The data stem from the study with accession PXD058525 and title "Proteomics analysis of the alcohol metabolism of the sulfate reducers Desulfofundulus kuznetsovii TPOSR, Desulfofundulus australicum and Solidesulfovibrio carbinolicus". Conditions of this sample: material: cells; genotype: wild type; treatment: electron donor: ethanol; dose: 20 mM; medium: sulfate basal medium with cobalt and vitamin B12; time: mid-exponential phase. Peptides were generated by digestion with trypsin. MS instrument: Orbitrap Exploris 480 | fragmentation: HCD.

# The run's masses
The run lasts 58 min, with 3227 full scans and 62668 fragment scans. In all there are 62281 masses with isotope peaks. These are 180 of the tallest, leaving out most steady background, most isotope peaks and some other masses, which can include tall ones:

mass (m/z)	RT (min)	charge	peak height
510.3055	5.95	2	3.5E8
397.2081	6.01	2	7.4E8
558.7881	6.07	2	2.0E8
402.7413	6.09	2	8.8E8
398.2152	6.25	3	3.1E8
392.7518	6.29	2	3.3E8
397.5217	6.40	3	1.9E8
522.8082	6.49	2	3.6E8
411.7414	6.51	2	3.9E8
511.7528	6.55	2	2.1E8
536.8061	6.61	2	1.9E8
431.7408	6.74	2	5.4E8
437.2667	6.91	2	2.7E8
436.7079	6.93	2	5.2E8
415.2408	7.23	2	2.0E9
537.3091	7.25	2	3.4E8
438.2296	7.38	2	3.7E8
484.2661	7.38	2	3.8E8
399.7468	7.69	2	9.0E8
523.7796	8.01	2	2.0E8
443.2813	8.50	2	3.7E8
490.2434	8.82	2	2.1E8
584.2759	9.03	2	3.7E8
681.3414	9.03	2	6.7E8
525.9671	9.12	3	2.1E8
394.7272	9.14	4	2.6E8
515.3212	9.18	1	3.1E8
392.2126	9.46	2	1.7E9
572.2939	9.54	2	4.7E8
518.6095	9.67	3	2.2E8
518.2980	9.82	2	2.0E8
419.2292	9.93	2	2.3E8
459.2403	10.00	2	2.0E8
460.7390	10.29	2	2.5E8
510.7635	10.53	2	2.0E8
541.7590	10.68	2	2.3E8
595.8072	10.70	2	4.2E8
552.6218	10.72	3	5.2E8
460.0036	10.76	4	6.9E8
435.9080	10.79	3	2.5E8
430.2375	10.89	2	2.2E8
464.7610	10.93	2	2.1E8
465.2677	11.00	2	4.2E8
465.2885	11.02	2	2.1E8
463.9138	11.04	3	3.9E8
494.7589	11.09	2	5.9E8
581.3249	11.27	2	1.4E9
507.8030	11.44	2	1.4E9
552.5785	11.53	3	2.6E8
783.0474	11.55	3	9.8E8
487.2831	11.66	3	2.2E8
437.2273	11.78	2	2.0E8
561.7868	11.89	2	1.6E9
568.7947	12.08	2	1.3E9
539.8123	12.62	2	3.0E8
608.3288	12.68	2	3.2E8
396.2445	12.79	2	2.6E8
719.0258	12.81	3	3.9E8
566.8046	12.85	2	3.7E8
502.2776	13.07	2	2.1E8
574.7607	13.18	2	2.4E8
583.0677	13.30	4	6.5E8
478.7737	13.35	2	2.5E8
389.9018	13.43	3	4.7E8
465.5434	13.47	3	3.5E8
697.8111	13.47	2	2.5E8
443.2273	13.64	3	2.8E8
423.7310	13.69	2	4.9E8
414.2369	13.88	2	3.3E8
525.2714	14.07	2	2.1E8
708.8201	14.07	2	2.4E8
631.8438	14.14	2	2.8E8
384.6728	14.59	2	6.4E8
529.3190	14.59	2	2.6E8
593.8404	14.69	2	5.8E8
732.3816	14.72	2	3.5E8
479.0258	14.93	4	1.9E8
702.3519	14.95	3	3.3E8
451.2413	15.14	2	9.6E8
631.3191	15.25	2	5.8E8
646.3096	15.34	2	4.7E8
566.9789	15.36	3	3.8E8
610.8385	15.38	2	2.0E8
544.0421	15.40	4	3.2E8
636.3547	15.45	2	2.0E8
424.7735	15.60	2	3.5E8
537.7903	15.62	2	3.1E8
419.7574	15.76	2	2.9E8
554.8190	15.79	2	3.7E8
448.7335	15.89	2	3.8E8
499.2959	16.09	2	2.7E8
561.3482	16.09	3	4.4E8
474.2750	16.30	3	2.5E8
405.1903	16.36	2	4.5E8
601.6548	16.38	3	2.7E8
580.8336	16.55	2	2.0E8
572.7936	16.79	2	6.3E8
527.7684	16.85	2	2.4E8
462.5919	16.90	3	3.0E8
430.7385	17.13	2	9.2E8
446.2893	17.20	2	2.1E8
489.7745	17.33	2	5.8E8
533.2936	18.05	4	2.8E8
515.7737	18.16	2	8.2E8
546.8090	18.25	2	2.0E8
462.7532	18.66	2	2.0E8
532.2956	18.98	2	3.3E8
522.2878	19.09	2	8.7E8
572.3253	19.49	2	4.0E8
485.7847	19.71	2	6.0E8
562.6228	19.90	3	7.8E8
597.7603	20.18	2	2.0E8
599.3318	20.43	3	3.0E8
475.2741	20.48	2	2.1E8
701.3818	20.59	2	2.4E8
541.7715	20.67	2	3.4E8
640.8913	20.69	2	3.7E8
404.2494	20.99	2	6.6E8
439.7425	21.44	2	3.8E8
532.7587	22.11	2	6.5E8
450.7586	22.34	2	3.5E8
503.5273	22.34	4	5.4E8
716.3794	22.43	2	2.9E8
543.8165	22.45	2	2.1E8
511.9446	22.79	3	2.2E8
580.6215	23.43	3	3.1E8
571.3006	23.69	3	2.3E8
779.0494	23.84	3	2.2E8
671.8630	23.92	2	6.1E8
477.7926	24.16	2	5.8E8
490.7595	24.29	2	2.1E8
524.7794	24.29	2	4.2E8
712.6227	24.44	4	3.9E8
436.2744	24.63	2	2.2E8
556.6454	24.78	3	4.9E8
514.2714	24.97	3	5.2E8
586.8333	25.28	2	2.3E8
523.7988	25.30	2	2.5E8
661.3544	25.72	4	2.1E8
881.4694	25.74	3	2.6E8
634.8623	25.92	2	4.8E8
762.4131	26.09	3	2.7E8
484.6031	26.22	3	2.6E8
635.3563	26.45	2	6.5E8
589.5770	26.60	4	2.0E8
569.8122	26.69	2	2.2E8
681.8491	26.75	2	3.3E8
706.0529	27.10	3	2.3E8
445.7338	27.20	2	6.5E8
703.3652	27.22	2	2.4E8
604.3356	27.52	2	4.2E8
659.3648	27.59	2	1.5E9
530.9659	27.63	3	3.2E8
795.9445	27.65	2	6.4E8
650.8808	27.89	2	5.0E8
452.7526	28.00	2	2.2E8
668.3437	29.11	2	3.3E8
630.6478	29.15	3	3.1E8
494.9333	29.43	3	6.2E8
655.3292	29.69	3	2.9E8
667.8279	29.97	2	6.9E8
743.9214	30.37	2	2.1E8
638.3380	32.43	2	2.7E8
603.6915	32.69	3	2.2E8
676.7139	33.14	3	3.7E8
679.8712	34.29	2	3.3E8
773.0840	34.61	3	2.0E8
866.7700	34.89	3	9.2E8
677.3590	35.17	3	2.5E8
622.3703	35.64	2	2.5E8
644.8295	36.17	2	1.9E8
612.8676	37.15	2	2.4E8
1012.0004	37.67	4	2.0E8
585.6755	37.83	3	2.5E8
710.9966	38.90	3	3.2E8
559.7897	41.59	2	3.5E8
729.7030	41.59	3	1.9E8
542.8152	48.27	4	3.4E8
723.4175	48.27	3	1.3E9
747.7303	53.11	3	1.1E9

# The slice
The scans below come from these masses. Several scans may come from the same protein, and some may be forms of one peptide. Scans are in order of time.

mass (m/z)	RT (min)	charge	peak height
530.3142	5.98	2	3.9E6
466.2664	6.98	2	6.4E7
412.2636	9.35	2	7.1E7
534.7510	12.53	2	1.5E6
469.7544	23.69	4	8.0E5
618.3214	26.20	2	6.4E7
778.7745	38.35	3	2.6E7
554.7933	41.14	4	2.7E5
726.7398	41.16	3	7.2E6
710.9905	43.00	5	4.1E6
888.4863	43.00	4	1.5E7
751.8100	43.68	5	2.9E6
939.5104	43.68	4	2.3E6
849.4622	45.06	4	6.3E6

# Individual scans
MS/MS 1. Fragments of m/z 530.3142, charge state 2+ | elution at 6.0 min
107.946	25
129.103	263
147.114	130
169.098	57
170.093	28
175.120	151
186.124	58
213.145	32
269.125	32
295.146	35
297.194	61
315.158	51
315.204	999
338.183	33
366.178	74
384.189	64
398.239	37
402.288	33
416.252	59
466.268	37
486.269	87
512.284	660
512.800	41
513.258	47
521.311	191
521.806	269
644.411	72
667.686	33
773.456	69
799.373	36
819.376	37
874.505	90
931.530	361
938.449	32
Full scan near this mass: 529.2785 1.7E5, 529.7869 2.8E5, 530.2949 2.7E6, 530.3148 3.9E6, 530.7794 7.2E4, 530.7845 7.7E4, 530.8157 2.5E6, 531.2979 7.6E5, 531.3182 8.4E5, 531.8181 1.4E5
Possible identities:
1. KGTEIEKVR | 0.98
Protein: Small ribosomal subunit protein uS3 (rpsC, A0A4P6HMI5, Solidesulfovibrio carbinolicus)
Peak annotations: 169.098 (b2-NH3+) | 175.120 (y1+) | 186.124 (b2+) | 402.288 (y3+) | 466.268 (y8++) | 512.284 (b5-NH3+) | 521.311 (p-H2O++) | 521.806 (p-NH3++) | 644.411 (y5+) | 773.456 (y6+) | 874.505 (y7+) | 931.530 (y8+)

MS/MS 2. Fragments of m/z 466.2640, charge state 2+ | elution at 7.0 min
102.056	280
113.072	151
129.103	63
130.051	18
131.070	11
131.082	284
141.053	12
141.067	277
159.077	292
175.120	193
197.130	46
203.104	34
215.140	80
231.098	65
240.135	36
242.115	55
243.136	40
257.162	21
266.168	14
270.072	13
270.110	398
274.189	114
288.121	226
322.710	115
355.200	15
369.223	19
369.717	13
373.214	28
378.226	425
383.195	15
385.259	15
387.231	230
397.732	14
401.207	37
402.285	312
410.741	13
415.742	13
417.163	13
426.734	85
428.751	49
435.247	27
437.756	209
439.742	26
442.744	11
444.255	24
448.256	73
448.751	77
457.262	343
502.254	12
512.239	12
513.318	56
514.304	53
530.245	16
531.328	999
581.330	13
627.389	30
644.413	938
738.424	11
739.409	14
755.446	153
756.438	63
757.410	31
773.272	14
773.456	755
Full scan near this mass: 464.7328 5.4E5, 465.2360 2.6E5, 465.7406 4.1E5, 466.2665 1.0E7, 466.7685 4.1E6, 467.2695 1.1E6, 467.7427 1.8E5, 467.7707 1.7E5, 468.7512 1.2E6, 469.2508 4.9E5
Compared with scan 1, the neutral mass is about 128.10 Da lighter. Shared peaks include scan 1's y1+, y3+, y5+ and y6+.
Possible identities:
1. GTEIEKVR | 0.90
Protein: Small ribosomal subunit protein uS3 (rpsC, A0A4P6HMI5, Solidesulfovibrio carbinolicus)
Peak annotations: 102.056 (immonium E) | 131.082 (a2+) | 141.067 (b2-H2O+) | 159.077 (b2+) | 175.120 (y1+) | 203.104 (internal TE-CO) | 215.140 (internal EI-CO) | 231.098 (internal TE) | 243.136 (internal EI) | 257.162 (y2-NH3+) | 266.168 (y4++) | 270.110 (b3-H2O+) | 274.189 (y2+) | 288.121 (b3+) | 322.710 (y5++) | 378.226 (y6-H2O++) | 383.195 (b4-H2O+) | 385.259 (y3-NH3+) | 387.231 (y6++) | 401.207 (b4+) | 402.285 (y3+) | 428.751 (y7-H2O++) | 437.756 (y7++) | 457.262 (p-H2O++) | 502.254 (a5+) | 512.239 (b5-H2O+) | 513.318 (y4-H2O+) | 514.304 (y4-NH3+) | 530.245 (b5+) | 531.328 (y4+) | 627.389 (y5-NH3+) | 644.413 (y5+) | 739.409 (b7-H2O+) | 755.446 (y6-H2O+) | 757.410 (b7+) | 773.456 (y6+)

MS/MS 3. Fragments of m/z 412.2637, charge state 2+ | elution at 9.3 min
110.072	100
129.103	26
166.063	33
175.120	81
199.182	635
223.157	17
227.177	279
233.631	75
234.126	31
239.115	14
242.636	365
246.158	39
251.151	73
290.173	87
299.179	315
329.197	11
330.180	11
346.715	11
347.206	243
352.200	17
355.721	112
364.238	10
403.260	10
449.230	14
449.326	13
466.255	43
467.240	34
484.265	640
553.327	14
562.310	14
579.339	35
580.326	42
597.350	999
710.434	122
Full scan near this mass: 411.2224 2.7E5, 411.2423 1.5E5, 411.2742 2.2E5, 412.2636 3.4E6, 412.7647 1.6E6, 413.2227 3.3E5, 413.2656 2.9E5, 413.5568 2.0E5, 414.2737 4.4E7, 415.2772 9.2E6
Possible identities:
1. LIIHTAR | 0.99
Protein: Small ribosomal subunit protein uS3 (rpsC, A0A4P6HMI5, Solidesulfovibrio carbinolicus)
Peak annotations: 110.072 (immonium H) | 175.120 (y1+) | 199.182 (a2+) | 223.157 (internal IH-CO) | 227.177 (b2+) | 233.631 (y4-H2O++) | 234.126 (y4-NH3++) | 239.115 (internal HT) | 242.636 (y4++) | 246.158 (y2+) | 251.151 (internal IH) | 290.173 (y5-H2O++) | 299.179 (y5++) | 329.197 (y3-H2O+) | 330.180 (y3-NH3+) | 346.715 (y6-H2O++) | 347.206 (y3+) | 352.200 (internal IHT) | 355.721 (y6++) | 364.238 (internal IIH) | 403.260 (p-H2O++) | 466.255 (y4-H2O+) | 467.240 (y4-NH3+) | 484.265 (y4+) | 579.339 (y5-H2O+) | 580.326 (y5-NH3+) | 597.350 (y5+) | 710.434 (y6+)

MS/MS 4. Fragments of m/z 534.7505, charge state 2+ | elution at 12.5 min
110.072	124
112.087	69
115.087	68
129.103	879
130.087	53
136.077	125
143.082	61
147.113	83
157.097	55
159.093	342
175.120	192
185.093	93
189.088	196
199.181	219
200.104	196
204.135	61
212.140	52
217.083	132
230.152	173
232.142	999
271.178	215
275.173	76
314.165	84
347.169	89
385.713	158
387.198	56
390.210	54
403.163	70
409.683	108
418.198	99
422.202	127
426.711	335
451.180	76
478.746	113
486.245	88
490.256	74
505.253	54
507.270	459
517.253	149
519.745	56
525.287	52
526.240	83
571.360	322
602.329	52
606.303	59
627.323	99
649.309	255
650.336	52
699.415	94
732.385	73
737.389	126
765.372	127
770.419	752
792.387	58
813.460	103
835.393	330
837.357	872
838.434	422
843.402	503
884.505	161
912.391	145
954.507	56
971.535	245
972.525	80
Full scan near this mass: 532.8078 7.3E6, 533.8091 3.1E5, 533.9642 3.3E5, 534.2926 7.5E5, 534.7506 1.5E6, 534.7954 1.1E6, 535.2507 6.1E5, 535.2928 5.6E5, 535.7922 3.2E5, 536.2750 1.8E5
Possible identities:
1. SEWYRDGR | 0.95
Protein: Small ribosomal subunit protein uS3 (rpsC, A0A4P6HMI5, Solidesulfovibrio carbinolicus)
Peak annotations: 112.087 (immonium R-NH3) | 136.077 (immonium Y) | 159.093 (immonium W) | 175.120 (y1+) | 189.088 (a2+) | 217.083 (b2+) | 232.142 (y2+) | 347.169 (y3+) | 403.163 (b3+) | 418.198 (y6-NH3++) | 426.711 (y6++) | 486.245 (y4-NH3+) | 526.240 (p-NH3++) | 649.309 (y5-NH3+) | 835.393 (y6-NH3+) | 837.357 (b6+)
Apparently also in the isolation window: PSANQPLSVR, 2+, precursor 534.80. Ions: 185.093 (b2+) | 571.360 (y5+) | 699.415 (y6+) | 813.460 (y7+) | 884.505 (y8+) | 971.535 (y9+)

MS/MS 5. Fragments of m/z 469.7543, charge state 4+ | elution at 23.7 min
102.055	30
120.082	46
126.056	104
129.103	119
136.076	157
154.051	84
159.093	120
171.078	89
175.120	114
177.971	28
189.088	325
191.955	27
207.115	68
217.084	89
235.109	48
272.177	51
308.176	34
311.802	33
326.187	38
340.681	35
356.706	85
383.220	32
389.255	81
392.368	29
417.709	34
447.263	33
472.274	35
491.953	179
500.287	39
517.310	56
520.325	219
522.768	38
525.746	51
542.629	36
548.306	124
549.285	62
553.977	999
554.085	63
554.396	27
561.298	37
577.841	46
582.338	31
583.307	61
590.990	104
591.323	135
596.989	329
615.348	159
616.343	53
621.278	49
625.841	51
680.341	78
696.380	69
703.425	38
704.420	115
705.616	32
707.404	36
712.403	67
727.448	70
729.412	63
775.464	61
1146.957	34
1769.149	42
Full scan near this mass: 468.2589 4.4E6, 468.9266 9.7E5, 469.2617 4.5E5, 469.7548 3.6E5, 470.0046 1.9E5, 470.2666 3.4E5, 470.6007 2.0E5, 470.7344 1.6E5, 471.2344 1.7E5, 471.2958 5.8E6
Possible identities:
1. SEWYRDGRVPLQTLR | 0.99
Protein: Small ribosomal subunit protein uS3 (rpsC, A0A4P6HMI5, Solidesulfovibrio carbinolicus)
Peak annotations: 102.055 (immonium E) | 136.076 (immonium Y) | 159.093 (immonium W) | 175.120 (y1+) | 189.088 (a2+) | 217.084 (b2+) | 389.255 (y3+) | 491.953 (y12+++) | 500.287 (y4-NH3+) | 517.310 (y4+) | 520.325 (y9++) | 525.746 (b8++) | 553.977 (y13+++) | 577.841 (y10++) | 596.989 (y14+++) | 621.278 (internal WYRD) | 680.341 (b11++) | 727.448 (y6+)

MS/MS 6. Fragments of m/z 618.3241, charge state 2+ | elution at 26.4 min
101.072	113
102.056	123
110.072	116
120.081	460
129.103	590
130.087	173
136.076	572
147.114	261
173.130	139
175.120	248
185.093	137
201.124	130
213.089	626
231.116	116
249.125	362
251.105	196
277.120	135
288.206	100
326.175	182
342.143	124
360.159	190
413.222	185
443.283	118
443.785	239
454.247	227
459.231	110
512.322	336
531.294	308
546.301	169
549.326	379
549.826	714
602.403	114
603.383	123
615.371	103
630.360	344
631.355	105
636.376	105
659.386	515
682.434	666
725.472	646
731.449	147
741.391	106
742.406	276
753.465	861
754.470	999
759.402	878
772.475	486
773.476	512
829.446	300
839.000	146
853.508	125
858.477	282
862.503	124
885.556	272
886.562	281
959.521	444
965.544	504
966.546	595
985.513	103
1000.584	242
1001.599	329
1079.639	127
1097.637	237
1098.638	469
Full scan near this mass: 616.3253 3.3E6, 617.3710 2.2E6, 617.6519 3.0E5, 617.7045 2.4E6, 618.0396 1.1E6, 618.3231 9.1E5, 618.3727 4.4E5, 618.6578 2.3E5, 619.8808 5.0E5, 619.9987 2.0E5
Possible identities:
1. EFTVEVNEIR | 0.99
Protein: Small ribosomal subunit protein uS3 (rpsC, A0A4P6HMI5, Solidesulfovibrio carbinolicus)
Peak annotations: 102.056 (a1+) | 120.081 (immonium F) | 175.120 (y1+) | 249.125 (a2+) | 277.120 (b2+) | 288.206 (y2+) | 360.159 (b3-H2O+) | 459.231 (b4-H2O+) | 531.294 (y4+) | 630.360 (y5+) | 741.391 (y6-H2O+) | 759.402 (y6+) | 858.477 (y7+) | 959.521 (y8+)
Apparently also in the isolation window: RLIELGAPDIIIRNEK, 3+, precursor 617.37. Ions: 147.114 (y1+) | 512.322 (b4+) | 546.301 (y4+) | 659.386 (y5+) | 753.465 (b7+) | 772.475 (y6+) | 885.556 (y7+) | 965.544 (b9+) | 1000.584 (y8+) | 1097.637 (y9+)

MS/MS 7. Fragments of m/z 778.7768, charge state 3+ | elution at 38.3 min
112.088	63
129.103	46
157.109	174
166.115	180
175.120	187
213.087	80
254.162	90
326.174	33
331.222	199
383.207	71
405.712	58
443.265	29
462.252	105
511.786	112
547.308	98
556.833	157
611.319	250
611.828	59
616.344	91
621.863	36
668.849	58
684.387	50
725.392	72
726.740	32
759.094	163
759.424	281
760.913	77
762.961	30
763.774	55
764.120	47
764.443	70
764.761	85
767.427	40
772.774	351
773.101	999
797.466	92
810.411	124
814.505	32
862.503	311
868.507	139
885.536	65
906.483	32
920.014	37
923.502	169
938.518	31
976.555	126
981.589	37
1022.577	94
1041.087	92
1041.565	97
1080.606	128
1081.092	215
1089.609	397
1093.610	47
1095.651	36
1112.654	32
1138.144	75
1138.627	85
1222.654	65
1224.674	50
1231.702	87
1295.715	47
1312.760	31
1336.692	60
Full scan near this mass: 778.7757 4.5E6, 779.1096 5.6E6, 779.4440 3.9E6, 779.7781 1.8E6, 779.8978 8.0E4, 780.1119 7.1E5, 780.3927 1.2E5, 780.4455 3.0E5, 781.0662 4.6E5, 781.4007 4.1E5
Possible identities:
1. RPEIDAQLVAENIALQLERR | 0.99
Protein: Small ribosomal subunit protein uS3 (rpsC, A0A4P6HMI5, Solidesulfovibrio carbinolicus)
Peak annotations: 112.088 (immonium R-NH3) | 157.109 (y1-H2O+) | 166.115 (y2++) | 175.120 (y1+) | 254.162 (b2+) | 331.222 (y2+) | 383.207 (b3+) | 405.712 (b7++) | 443.265 (y7++) | 462.252 (b8++) | 511.786 (b9++) | 547.308 (b10++) | 556.833 (y9++) | 611.319 (b5+) | 611.828 (b11++) | 668.849 (b12++) | 684.387 (y5-NH3+) | 725.392 (b13++) | 726.740 (y19+++) | 760.913 (b14++) | 762.961 (y13++) | 772.774 (p-H2O+++) | 773.101 (p-NH3+++) | 797.466 (y6-NH3+) | 810.411 (b7+) | 814.505 (y6+) | 862.503 (y15++) | 868.507 (y7-NH3+) | 885.536 (y7+) | 906.483 (b8-NH3+) | 920.014 (y16++) | 923.502 (b8+) | 976.555 (y17++) | 981.589 (y8-NH3+) | 1022.577 (b9+) | 1041.087 (y18++) | 1080.606 (b19++) | 1081.092 (y19-NH3++) | 1089.609 (y19++) | 1093.610 (b10+) | 1095.651 (y9-NH3+) | 1112.654 (y9+) | 1222.654 (b11+) | 1224.674 (y10-NH3+) | 1295.715 (y11-NH3+) | 1312.760 (y11+) | 1336.692 (b12+)

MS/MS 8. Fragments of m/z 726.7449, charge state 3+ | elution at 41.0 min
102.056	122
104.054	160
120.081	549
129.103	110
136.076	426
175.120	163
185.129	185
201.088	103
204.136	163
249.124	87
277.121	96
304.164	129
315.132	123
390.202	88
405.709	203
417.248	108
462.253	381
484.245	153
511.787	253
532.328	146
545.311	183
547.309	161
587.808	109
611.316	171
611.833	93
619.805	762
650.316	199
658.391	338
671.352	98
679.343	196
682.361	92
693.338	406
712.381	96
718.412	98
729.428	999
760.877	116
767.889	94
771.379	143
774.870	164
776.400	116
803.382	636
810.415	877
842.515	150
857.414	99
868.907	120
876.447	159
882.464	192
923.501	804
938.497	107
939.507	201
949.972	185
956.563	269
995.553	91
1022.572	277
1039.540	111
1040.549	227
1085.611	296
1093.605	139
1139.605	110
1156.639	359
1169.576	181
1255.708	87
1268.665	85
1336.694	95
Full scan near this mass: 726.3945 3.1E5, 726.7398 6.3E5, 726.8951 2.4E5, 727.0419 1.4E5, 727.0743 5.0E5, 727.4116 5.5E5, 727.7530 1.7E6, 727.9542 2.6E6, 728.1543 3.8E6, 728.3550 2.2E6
Relative to scan 7, the neutral mass is about 156.10 Da lighter. The peaks in common include scan 7's b8++, b9+, b9++, b10+, b10++, b11++, b12+ and y1+. Moved by the same mass: that scan's y7+ to 729.428 (y6+ here), y9+ to 956.563 (y8+ here), y11+ to 1156.639 (y10+ here).
Possible identities:
1. RPEIDAQLVAENIALQLER | 0.90
Protein: Small ribosomal subunit protein uS3 (rpsC, A0A4P6HMI5, Solidesulfovibrio carbinolicus)
Peak annotations: 102.056 (immonium E) | 175.120 (y1+) | 201.088 (internal AE) | 304.164 (y2+) | 315.132 (internal DAQ) | 405.709 (b7++) | 417.248 (y3+) | 462.253 (b8++) | 511.787 (b9++) | 545.311 (y4+) | 547.309 (b10++) | 611.316 (b5+) | 611.833 (b11++) | 658.391 (y5+) | 682.361 (b6+) | 729.428 (y6+) | 810.415 (b7+) | 842.515 (y7+) | 923.501 (b8+) | 956.563 (y8+) | 1022.572 (b9+) | 1085.611 (y9+) | 1093.605 (b10+) | 1139.605 (y10-NH3+) | 1156.639 (y10+) | 1255.708 (y11+) | 1336.694 (b12+)
Apparently also in the isolation window: LAVETGYWPLFR, 2+, precursor 726.39. Ions: 185.129 (b2+) | 532.328 (y4+) | 718.412 (y5+) | 938.497 (y7+) | 1039.540 (y8+)

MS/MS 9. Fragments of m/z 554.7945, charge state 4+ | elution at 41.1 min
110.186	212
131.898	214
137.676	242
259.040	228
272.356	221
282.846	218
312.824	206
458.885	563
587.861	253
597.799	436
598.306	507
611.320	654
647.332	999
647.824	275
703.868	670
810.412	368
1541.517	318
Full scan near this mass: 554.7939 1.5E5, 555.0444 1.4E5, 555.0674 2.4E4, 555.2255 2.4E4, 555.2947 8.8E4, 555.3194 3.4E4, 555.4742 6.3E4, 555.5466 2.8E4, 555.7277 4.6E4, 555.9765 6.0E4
Possible identities:
1. RPEIDAQLVAENIALQLER with a potassium ion in place of a proton (+37.956 Da); the site is not settled | 0.40
2. something unlisted | 0.60
Protein: Small ribosomal subunit protein uS3 (rpsC, A0A4P6HMI5, Solidesulfovibrio carbinolicus), if the peptide is right
Peak annotations: 597.799 (y10++) | 598.306 (y10++ M+1) | 611.320 (b5+) | 647.332 (y11++) | 703.868 (y12++) | 810.412 (b7+)

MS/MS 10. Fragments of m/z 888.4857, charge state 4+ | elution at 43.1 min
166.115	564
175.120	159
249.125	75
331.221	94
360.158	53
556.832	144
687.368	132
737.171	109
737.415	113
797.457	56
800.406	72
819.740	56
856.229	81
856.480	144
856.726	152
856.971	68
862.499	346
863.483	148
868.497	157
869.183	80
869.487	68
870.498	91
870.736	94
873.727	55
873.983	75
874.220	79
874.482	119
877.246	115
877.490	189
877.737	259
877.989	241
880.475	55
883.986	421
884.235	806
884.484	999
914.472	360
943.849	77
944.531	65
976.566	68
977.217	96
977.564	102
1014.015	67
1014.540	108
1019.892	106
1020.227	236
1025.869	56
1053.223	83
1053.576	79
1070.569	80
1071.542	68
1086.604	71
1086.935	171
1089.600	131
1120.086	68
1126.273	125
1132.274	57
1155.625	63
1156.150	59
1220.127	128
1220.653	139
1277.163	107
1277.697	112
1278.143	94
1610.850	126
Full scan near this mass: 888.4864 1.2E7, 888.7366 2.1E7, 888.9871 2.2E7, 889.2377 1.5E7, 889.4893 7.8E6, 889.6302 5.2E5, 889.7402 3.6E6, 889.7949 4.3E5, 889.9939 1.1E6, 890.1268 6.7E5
Compared with scan 7, this peptide measures about 1216.61 Da heavier. The peaks in common include scan 7's y1+, y2+, y2++, y9++, y15++, y17++ and y19++. Shifted by that mass, divided by the ion's charge: scan 7's b7++ to 1014.015 (b17++ here), b8++ to 1070.569 (b18++ here), b9++ to 1120.086 (b19++ here), b10++ to 1155.625 (b20++ here), b11++ to 1220.127 (b21++ here).
Possible identities:
1. EFTVEVNEIRRPEIDAQLVAENIALQLERR | 0.90
Protein: Small ribosomal subunit protein uS3 (rpsC, A0A4P6HMI5, Solidesulfovibrio carbinolicus)
Peak annotations: 166.115 (y2++) | 175.120 (y1+) | 249.125 (a2+) | 331.221 (y2+) | 360.158 (b3-H2O+) | 556.832 (y9++) | 687.368 (b11++) | 797.457 (y6-NH3+) | 800.406 (b13++) | 856.229 (y29++++) | 856.480 (y29++++ M+1) | 856.726 (y29++++ M+2) | 856.971 (y29++++ M+3) | 862.499 (y15++) | 868.497 (y22+++) | 883.986 (p-H2O++++) | 884.235 (p-NH3++++) | 884.484 (p-NH3++++ M+1) | 914.472 (b15++) | 976.566 (y17++) | 1014.015 (b17++) | 1070.569 (b18++) | 1089.600 (y19++) | 1120.086 (b19++) | 1126.273 (b29+++) | 1155.625 (b20++) | 1220.127 (b21++) | 1277.163 (b22++) | 1610.850 (b28++)

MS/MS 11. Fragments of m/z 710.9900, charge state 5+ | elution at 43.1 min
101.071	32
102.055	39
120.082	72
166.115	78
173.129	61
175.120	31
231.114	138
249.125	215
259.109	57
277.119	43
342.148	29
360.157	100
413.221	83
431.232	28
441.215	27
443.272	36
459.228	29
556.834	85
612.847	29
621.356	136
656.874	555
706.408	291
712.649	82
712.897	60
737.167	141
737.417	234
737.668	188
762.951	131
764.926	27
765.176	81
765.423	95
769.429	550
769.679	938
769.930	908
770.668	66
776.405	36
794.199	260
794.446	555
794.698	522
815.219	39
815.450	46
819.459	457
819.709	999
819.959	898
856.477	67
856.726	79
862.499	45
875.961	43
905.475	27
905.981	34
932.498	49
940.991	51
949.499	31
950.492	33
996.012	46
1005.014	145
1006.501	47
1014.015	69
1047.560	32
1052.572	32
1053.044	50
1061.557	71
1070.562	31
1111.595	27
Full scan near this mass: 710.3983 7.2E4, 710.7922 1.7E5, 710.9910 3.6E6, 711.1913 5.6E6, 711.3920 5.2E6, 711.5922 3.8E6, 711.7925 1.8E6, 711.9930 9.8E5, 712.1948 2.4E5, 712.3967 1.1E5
The same neutral mass as scan 10, at another charge and at about the same time. Shared peaks include scan 10's b17++, b18++, y1+, y2++, y9++ and y15++.
Possible identities:
1. EFTVEVNEIRRPEIDAQLVAENIALQLERR | 0.90
Protein: Small ribosomal subunit protein uS3 (rpsC, A0A4P6HMI5, Solidesulfovibrio carbinolicus)
Peak annotations: 101.071 (immonium Q) | 102.055 (a1+) | 120.082 (immonium F) | 166.115 (y2++) | 175.120 (y1+) | 249.125 (a2+) | 259.109 (b2-H2O+) | 277.119 (b2+) | 360.157 (b3-H2O+) | 443.272 (y7++) | 459.228 (b4-H2O+) | 556.834 (y9++) | 612.847 (y10-NH3++) | 621.356 (y10++) | 656.874 (y11++) | 706.408 (y12++) | 762.951 (y13++) | 862.499 (y15++) | 940.991 (b16-H2O++) | 1005.014 (b17-H2O++) | 1014.015 (b17++) | 1061.557 (b18-H2O++) | 1070.562 (b18++)

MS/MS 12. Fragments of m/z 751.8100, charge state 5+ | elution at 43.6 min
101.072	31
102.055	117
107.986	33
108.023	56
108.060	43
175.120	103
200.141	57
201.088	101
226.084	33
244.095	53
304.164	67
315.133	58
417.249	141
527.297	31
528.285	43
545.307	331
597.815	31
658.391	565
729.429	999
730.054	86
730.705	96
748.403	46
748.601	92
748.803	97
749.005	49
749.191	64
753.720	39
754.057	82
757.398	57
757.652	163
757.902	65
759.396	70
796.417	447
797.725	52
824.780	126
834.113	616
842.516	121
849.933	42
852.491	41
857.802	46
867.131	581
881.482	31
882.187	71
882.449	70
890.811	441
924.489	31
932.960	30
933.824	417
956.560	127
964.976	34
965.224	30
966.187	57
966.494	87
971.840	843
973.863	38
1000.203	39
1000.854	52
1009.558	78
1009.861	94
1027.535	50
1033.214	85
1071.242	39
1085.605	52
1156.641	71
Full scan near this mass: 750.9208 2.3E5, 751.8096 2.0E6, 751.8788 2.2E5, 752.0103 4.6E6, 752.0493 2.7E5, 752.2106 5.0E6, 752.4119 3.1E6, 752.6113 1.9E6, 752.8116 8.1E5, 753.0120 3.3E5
Compared with scan 8, this peptide measures about 1576.80 Da heavier. Recurring here: that scan's y3+, y4+, y5+, y6+, y7+, y8+, y9+ and y10+.
Possible identities:
1. FGREFTVEVNEIRRPEIDAQLVAENIALQLER | 0.90
Protein: Small ribosomal subunit protein uS3 (rpsC, A0A4P6HMI5, Solidesulfovibrio carbinolicus)
Peak annotations: 101.072 (immonium Q) | 102.055 (immonium E) | 175.120 (y1+) | 201.088 (internal AE) | 226.084 (internal NE-H2O) | 244.095 (internal NE) | 304.164 (y2+) | 315.133 (internal DAQ) | 417.249 (y3+) | 527.297 (y4-H2O+) | 528.285 (y4-NH3+) | 545.307 (y4+) | 658.391 (y5+) | 729.429 (y6+) | 730.054 (b18+++) | 748.403 (p-NH3^5) | 748.601 (p-NH3^5 M+1) | 748.803 (p-NH3^5 M+2) | 749.005 (p-NH3^5 M+3) | 753.720 (b19+++) | 754.057 (b19+++ M+1) | 796.417 (b20+++) | 834.113 (b21+++) | 842.516 (y7+) | 867.131 (b22+++) | 890.811 (b23+++) | 933.824 (b24+++) | 956.560 (y8+) | 971.840 (b25+++) | 1033.214 (b27+++) | 1085.605 (y9+) | 1156.641 (y10+)

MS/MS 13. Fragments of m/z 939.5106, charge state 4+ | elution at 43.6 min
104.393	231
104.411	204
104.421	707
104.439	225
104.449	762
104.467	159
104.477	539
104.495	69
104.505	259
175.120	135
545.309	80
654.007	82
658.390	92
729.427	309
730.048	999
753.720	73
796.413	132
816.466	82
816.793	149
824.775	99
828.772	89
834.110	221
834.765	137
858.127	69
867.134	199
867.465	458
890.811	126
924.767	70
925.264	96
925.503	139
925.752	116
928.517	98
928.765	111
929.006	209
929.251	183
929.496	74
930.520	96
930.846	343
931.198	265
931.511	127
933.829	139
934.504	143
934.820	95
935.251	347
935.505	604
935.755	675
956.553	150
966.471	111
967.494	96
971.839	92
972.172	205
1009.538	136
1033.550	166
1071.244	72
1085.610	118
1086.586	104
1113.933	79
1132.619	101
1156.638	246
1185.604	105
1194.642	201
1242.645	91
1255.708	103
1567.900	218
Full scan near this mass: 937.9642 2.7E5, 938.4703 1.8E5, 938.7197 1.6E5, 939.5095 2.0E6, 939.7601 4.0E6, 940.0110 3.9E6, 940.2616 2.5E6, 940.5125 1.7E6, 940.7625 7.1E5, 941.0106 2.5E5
Same neutral mass as scan 12, at another charge and at about the same time. Shared peaks include scan 12's b25+++, y1+, y4+, y5+, y6+, y8+, y9+ and y10+.
Possible identities:
1. FGREFTVEVNEIRRPEIDAQLVAENIALQLER | 0.99
Protein: Small ribosomal subunit protein uS3 (rpsC, A0A4P6HMI5, Solidesulfovibrio carbinolicus)
Peak annotations: 175.120 (y1+) | 545.309 (y4+) | 654.007 (b16+++) | 658.390 (y5+) | 729.427 (y6+) | 730.048 (b18+++) | 753.720 (b19+++) | 796.413 (b20+++) | 816.466 (y21+++) | 834.110 (b21+++) | 867.134 (b22+++) | 867.465 (b14++) | 890.811 (b23+++) | 930.520 (y24+++) | 933.829 (b24+++) | 935.251 (p-NH3++++) | 935.505 (p-NH3++++ M+1) | 935.755 (p-NH3++++ M+2) | 956.553 (y8+) | 966.471 (b8+) | 971.839 (b25+++) | 972.172 (b25+++ M+1) | 1009.538 (b26+++) | 1085.610 (y9+) | 1156.638 (y10+) | 1185.604 (b20-NH3++) | 1255.708 (y11+) | 1567.900 (y14+)

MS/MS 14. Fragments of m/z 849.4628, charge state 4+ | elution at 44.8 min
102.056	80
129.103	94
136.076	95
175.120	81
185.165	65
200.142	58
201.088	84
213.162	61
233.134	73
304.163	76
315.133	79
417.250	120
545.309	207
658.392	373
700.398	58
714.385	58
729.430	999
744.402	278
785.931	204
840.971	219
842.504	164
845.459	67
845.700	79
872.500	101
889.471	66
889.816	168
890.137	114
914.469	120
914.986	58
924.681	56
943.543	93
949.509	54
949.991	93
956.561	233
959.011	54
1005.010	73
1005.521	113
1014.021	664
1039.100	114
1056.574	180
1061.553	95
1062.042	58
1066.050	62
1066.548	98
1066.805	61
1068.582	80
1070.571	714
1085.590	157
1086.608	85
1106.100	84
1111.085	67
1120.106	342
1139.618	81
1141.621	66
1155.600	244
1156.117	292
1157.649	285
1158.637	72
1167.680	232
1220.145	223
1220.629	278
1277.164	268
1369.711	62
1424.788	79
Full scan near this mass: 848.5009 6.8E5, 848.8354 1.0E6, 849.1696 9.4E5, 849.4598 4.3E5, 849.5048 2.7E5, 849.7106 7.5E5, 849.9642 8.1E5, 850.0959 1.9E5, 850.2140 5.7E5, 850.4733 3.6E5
Compared with scan 11, the neutral mass is about 156.09 Da lighter. The peaks in common include scan 11's b17++, b18++ and y1+.
Possible identities:
1. EFTVEVNEIRRPEIDAQLVAENIALQLER | 0.99
Protein: Small ribosomal subunit protein uS3 (rpsC, A0A4P6HMI5, Solidesulfovibrio carbinolicus)
Peak annotations: 102.056 (a1+) | 175.120 (y1+) | 185.165 (internal LV-CO) | 201.088 (internal AE) | 213.162 (internal LV) | 304.163 (y2+) | 315.133 (internal DAQ) | 417.250 (y3+) | 545.309 (y4+) | 658.392 (y5+) | 729.430 (y6+) | 842.504 (y7+) | 889.471 (b23+++) | 914.469 (b15++) | 949.991 (b16++) | 956.561 (y8+) | 1005.010 (b17-H2O++) | 1005.521 (b17-NH3++) | 1014.021 (b17++) | 1061.553 (b18-H2O++) | 1062.042 (b18-NH3++) | 1068.582 (y9-NH3+) | 1070.571 (b18++) | 1085.590 (y9+) | 1111.085 (b19-H2O++) | 1120.106 (b19++) | 1139.618 (y10-NH3+) | 1155.600 (b20++) | 1158.637 (y20-H2O++) | 1220.145 (b21++) | 1277.164 (b22++)

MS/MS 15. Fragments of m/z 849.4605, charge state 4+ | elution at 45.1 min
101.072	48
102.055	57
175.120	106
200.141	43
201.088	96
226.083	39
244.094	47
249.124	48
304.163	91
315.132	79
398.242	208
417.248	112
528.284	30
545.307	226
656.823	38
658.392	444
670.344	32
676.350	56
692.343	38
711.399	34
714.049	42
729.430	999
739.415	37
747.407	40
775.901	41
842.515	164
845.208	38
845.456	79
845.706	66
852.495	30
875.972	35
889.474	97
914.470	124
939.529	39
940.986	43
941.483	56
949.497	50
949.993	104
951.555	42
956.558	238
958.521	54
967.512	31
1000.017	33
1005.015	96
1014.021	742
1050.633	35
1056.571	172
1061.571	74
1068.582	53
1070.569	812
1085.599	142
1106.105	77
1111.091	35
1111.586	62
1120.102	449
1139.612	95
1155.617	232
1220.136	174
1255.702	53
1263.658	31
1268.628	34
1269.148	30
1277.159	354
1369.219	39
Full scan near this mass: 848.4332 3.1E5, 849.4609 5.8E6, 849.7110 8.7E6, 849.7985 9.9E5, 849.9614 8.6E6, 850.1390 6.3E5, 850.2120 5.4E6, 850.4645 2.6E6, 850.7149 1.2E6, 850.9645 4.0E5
The same precursor as scan 14 and at about the same time. Shared peaks include that scan's y2+, y3+, y4+, y5+, y6+, y7+, y8+ and y9+.
Possible identities:
1. EFTVEVNEIRRPEIDAQLVAENIALQLER | 0.98
Protein: Small ribosomal subunit protein uS3 (rpsC, A0A4P6HMI5, Solidesulfovibrio carbinolicus)
Peak annotations: 101.072 (immonium Q) | 102.055 (a1+) | 175.120 (y1+) | 201.088 (internal AE) | 226.083 (internal NE-H2O) | 244.094 (internal NE) | 249.124 (a2+) | 304.163 (y2+) | 315.132 (internal DAQ) | 417.248 (y3+) | 528.284 (y4-NH3+) | 545.307 (y4+) | 658.392 (y5+) | 676.350 (b17+++) | 714.049 (b18+++) | 729.430 (y6+) | 842.515 (y7+) | 845.208 (p-NH3++++) | 845.456 (p-NH3++++ M+1) | 845.706 (p-NH3++++ M+2) | 889.474 (b23+++) | 914.470 (b15++) | 939.529 (y8-NH3+) | 940.986 (b16-H2O++) | 941.483 (b16-NH3++) | 949.993 (b16++) | 956.558 (y8+) | 1005.015 (b17-H2O++) | 1014.021 (b17++) | 1068.582 (y9-NH3+) | 1070.569 (b18++) | 1085.599 (y9+) | 1111.091 (b19-H2O++) | 1111.586 (b19-NH3++) | 1120.102 (b19++) | 1139.612 (y10-NH3+) | 1155.617 (b20++) | 1220.136 (b21++) | 1255.702 (y11+) | 1277.159 (b22++) | 1369.219 (b24++)

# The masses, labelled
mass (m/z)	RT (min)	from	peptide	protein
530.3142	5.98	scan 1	KGTEIEKVR	rpsC
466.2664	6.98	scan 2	GTEIEKVR	rpsC
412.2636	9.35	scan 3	LIIHTAR	rpsC
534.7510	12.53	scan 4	SEWYRDGR	rpsC
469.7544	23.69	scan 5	SEWYRDGRVPLQTLR	rpsC
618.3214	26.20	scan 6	EFTVEVNEIR	rpsC
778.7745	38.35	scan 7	RPEIDAQLVAENIALQLERR	rpsC
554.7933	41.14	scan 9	RPEIDAQLVAENIALQLER, carrying a potassium ion in place of a proton (+37.956 Da) at an undetermined site (only a guess)	rpsC, if the peptide is right
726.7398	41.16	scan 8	RPEIDAQLVAENIALQLER	rpsC
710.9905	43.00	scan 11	EFTVEVNEIRRPEIDAQLVAENIALQLERR	rpsC
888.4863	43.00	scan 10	EFTVEVNEIRRPEIDAQLVAENIALQLERR	rpsC
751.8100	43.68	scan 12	FGREFTVEVNEIRRPEIDAQLVAENIALQLER	rpsC
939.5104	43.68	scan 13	FGREFTVEVNEIRRPEIDAQLVAENIALQLER	rpsC
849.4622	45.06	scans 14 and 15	EFTVEVNEIRRPEIDAQLVAENIALQLER	rpsC

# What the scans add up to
- Scans 1, 2, 3, 4, 5, 6, 7, 8, 10, 11, 12, 13, 14 and 15: 11 peptides of Small ribosomal subunit protein uS3 (rpsC, A0A4P6HMI5, Solidesulfovibrio carbinolicus). These scans cover residues 65-71, 79-87, 94-126 and 164-178 of its 213 residues. Scan 9 may belong here too.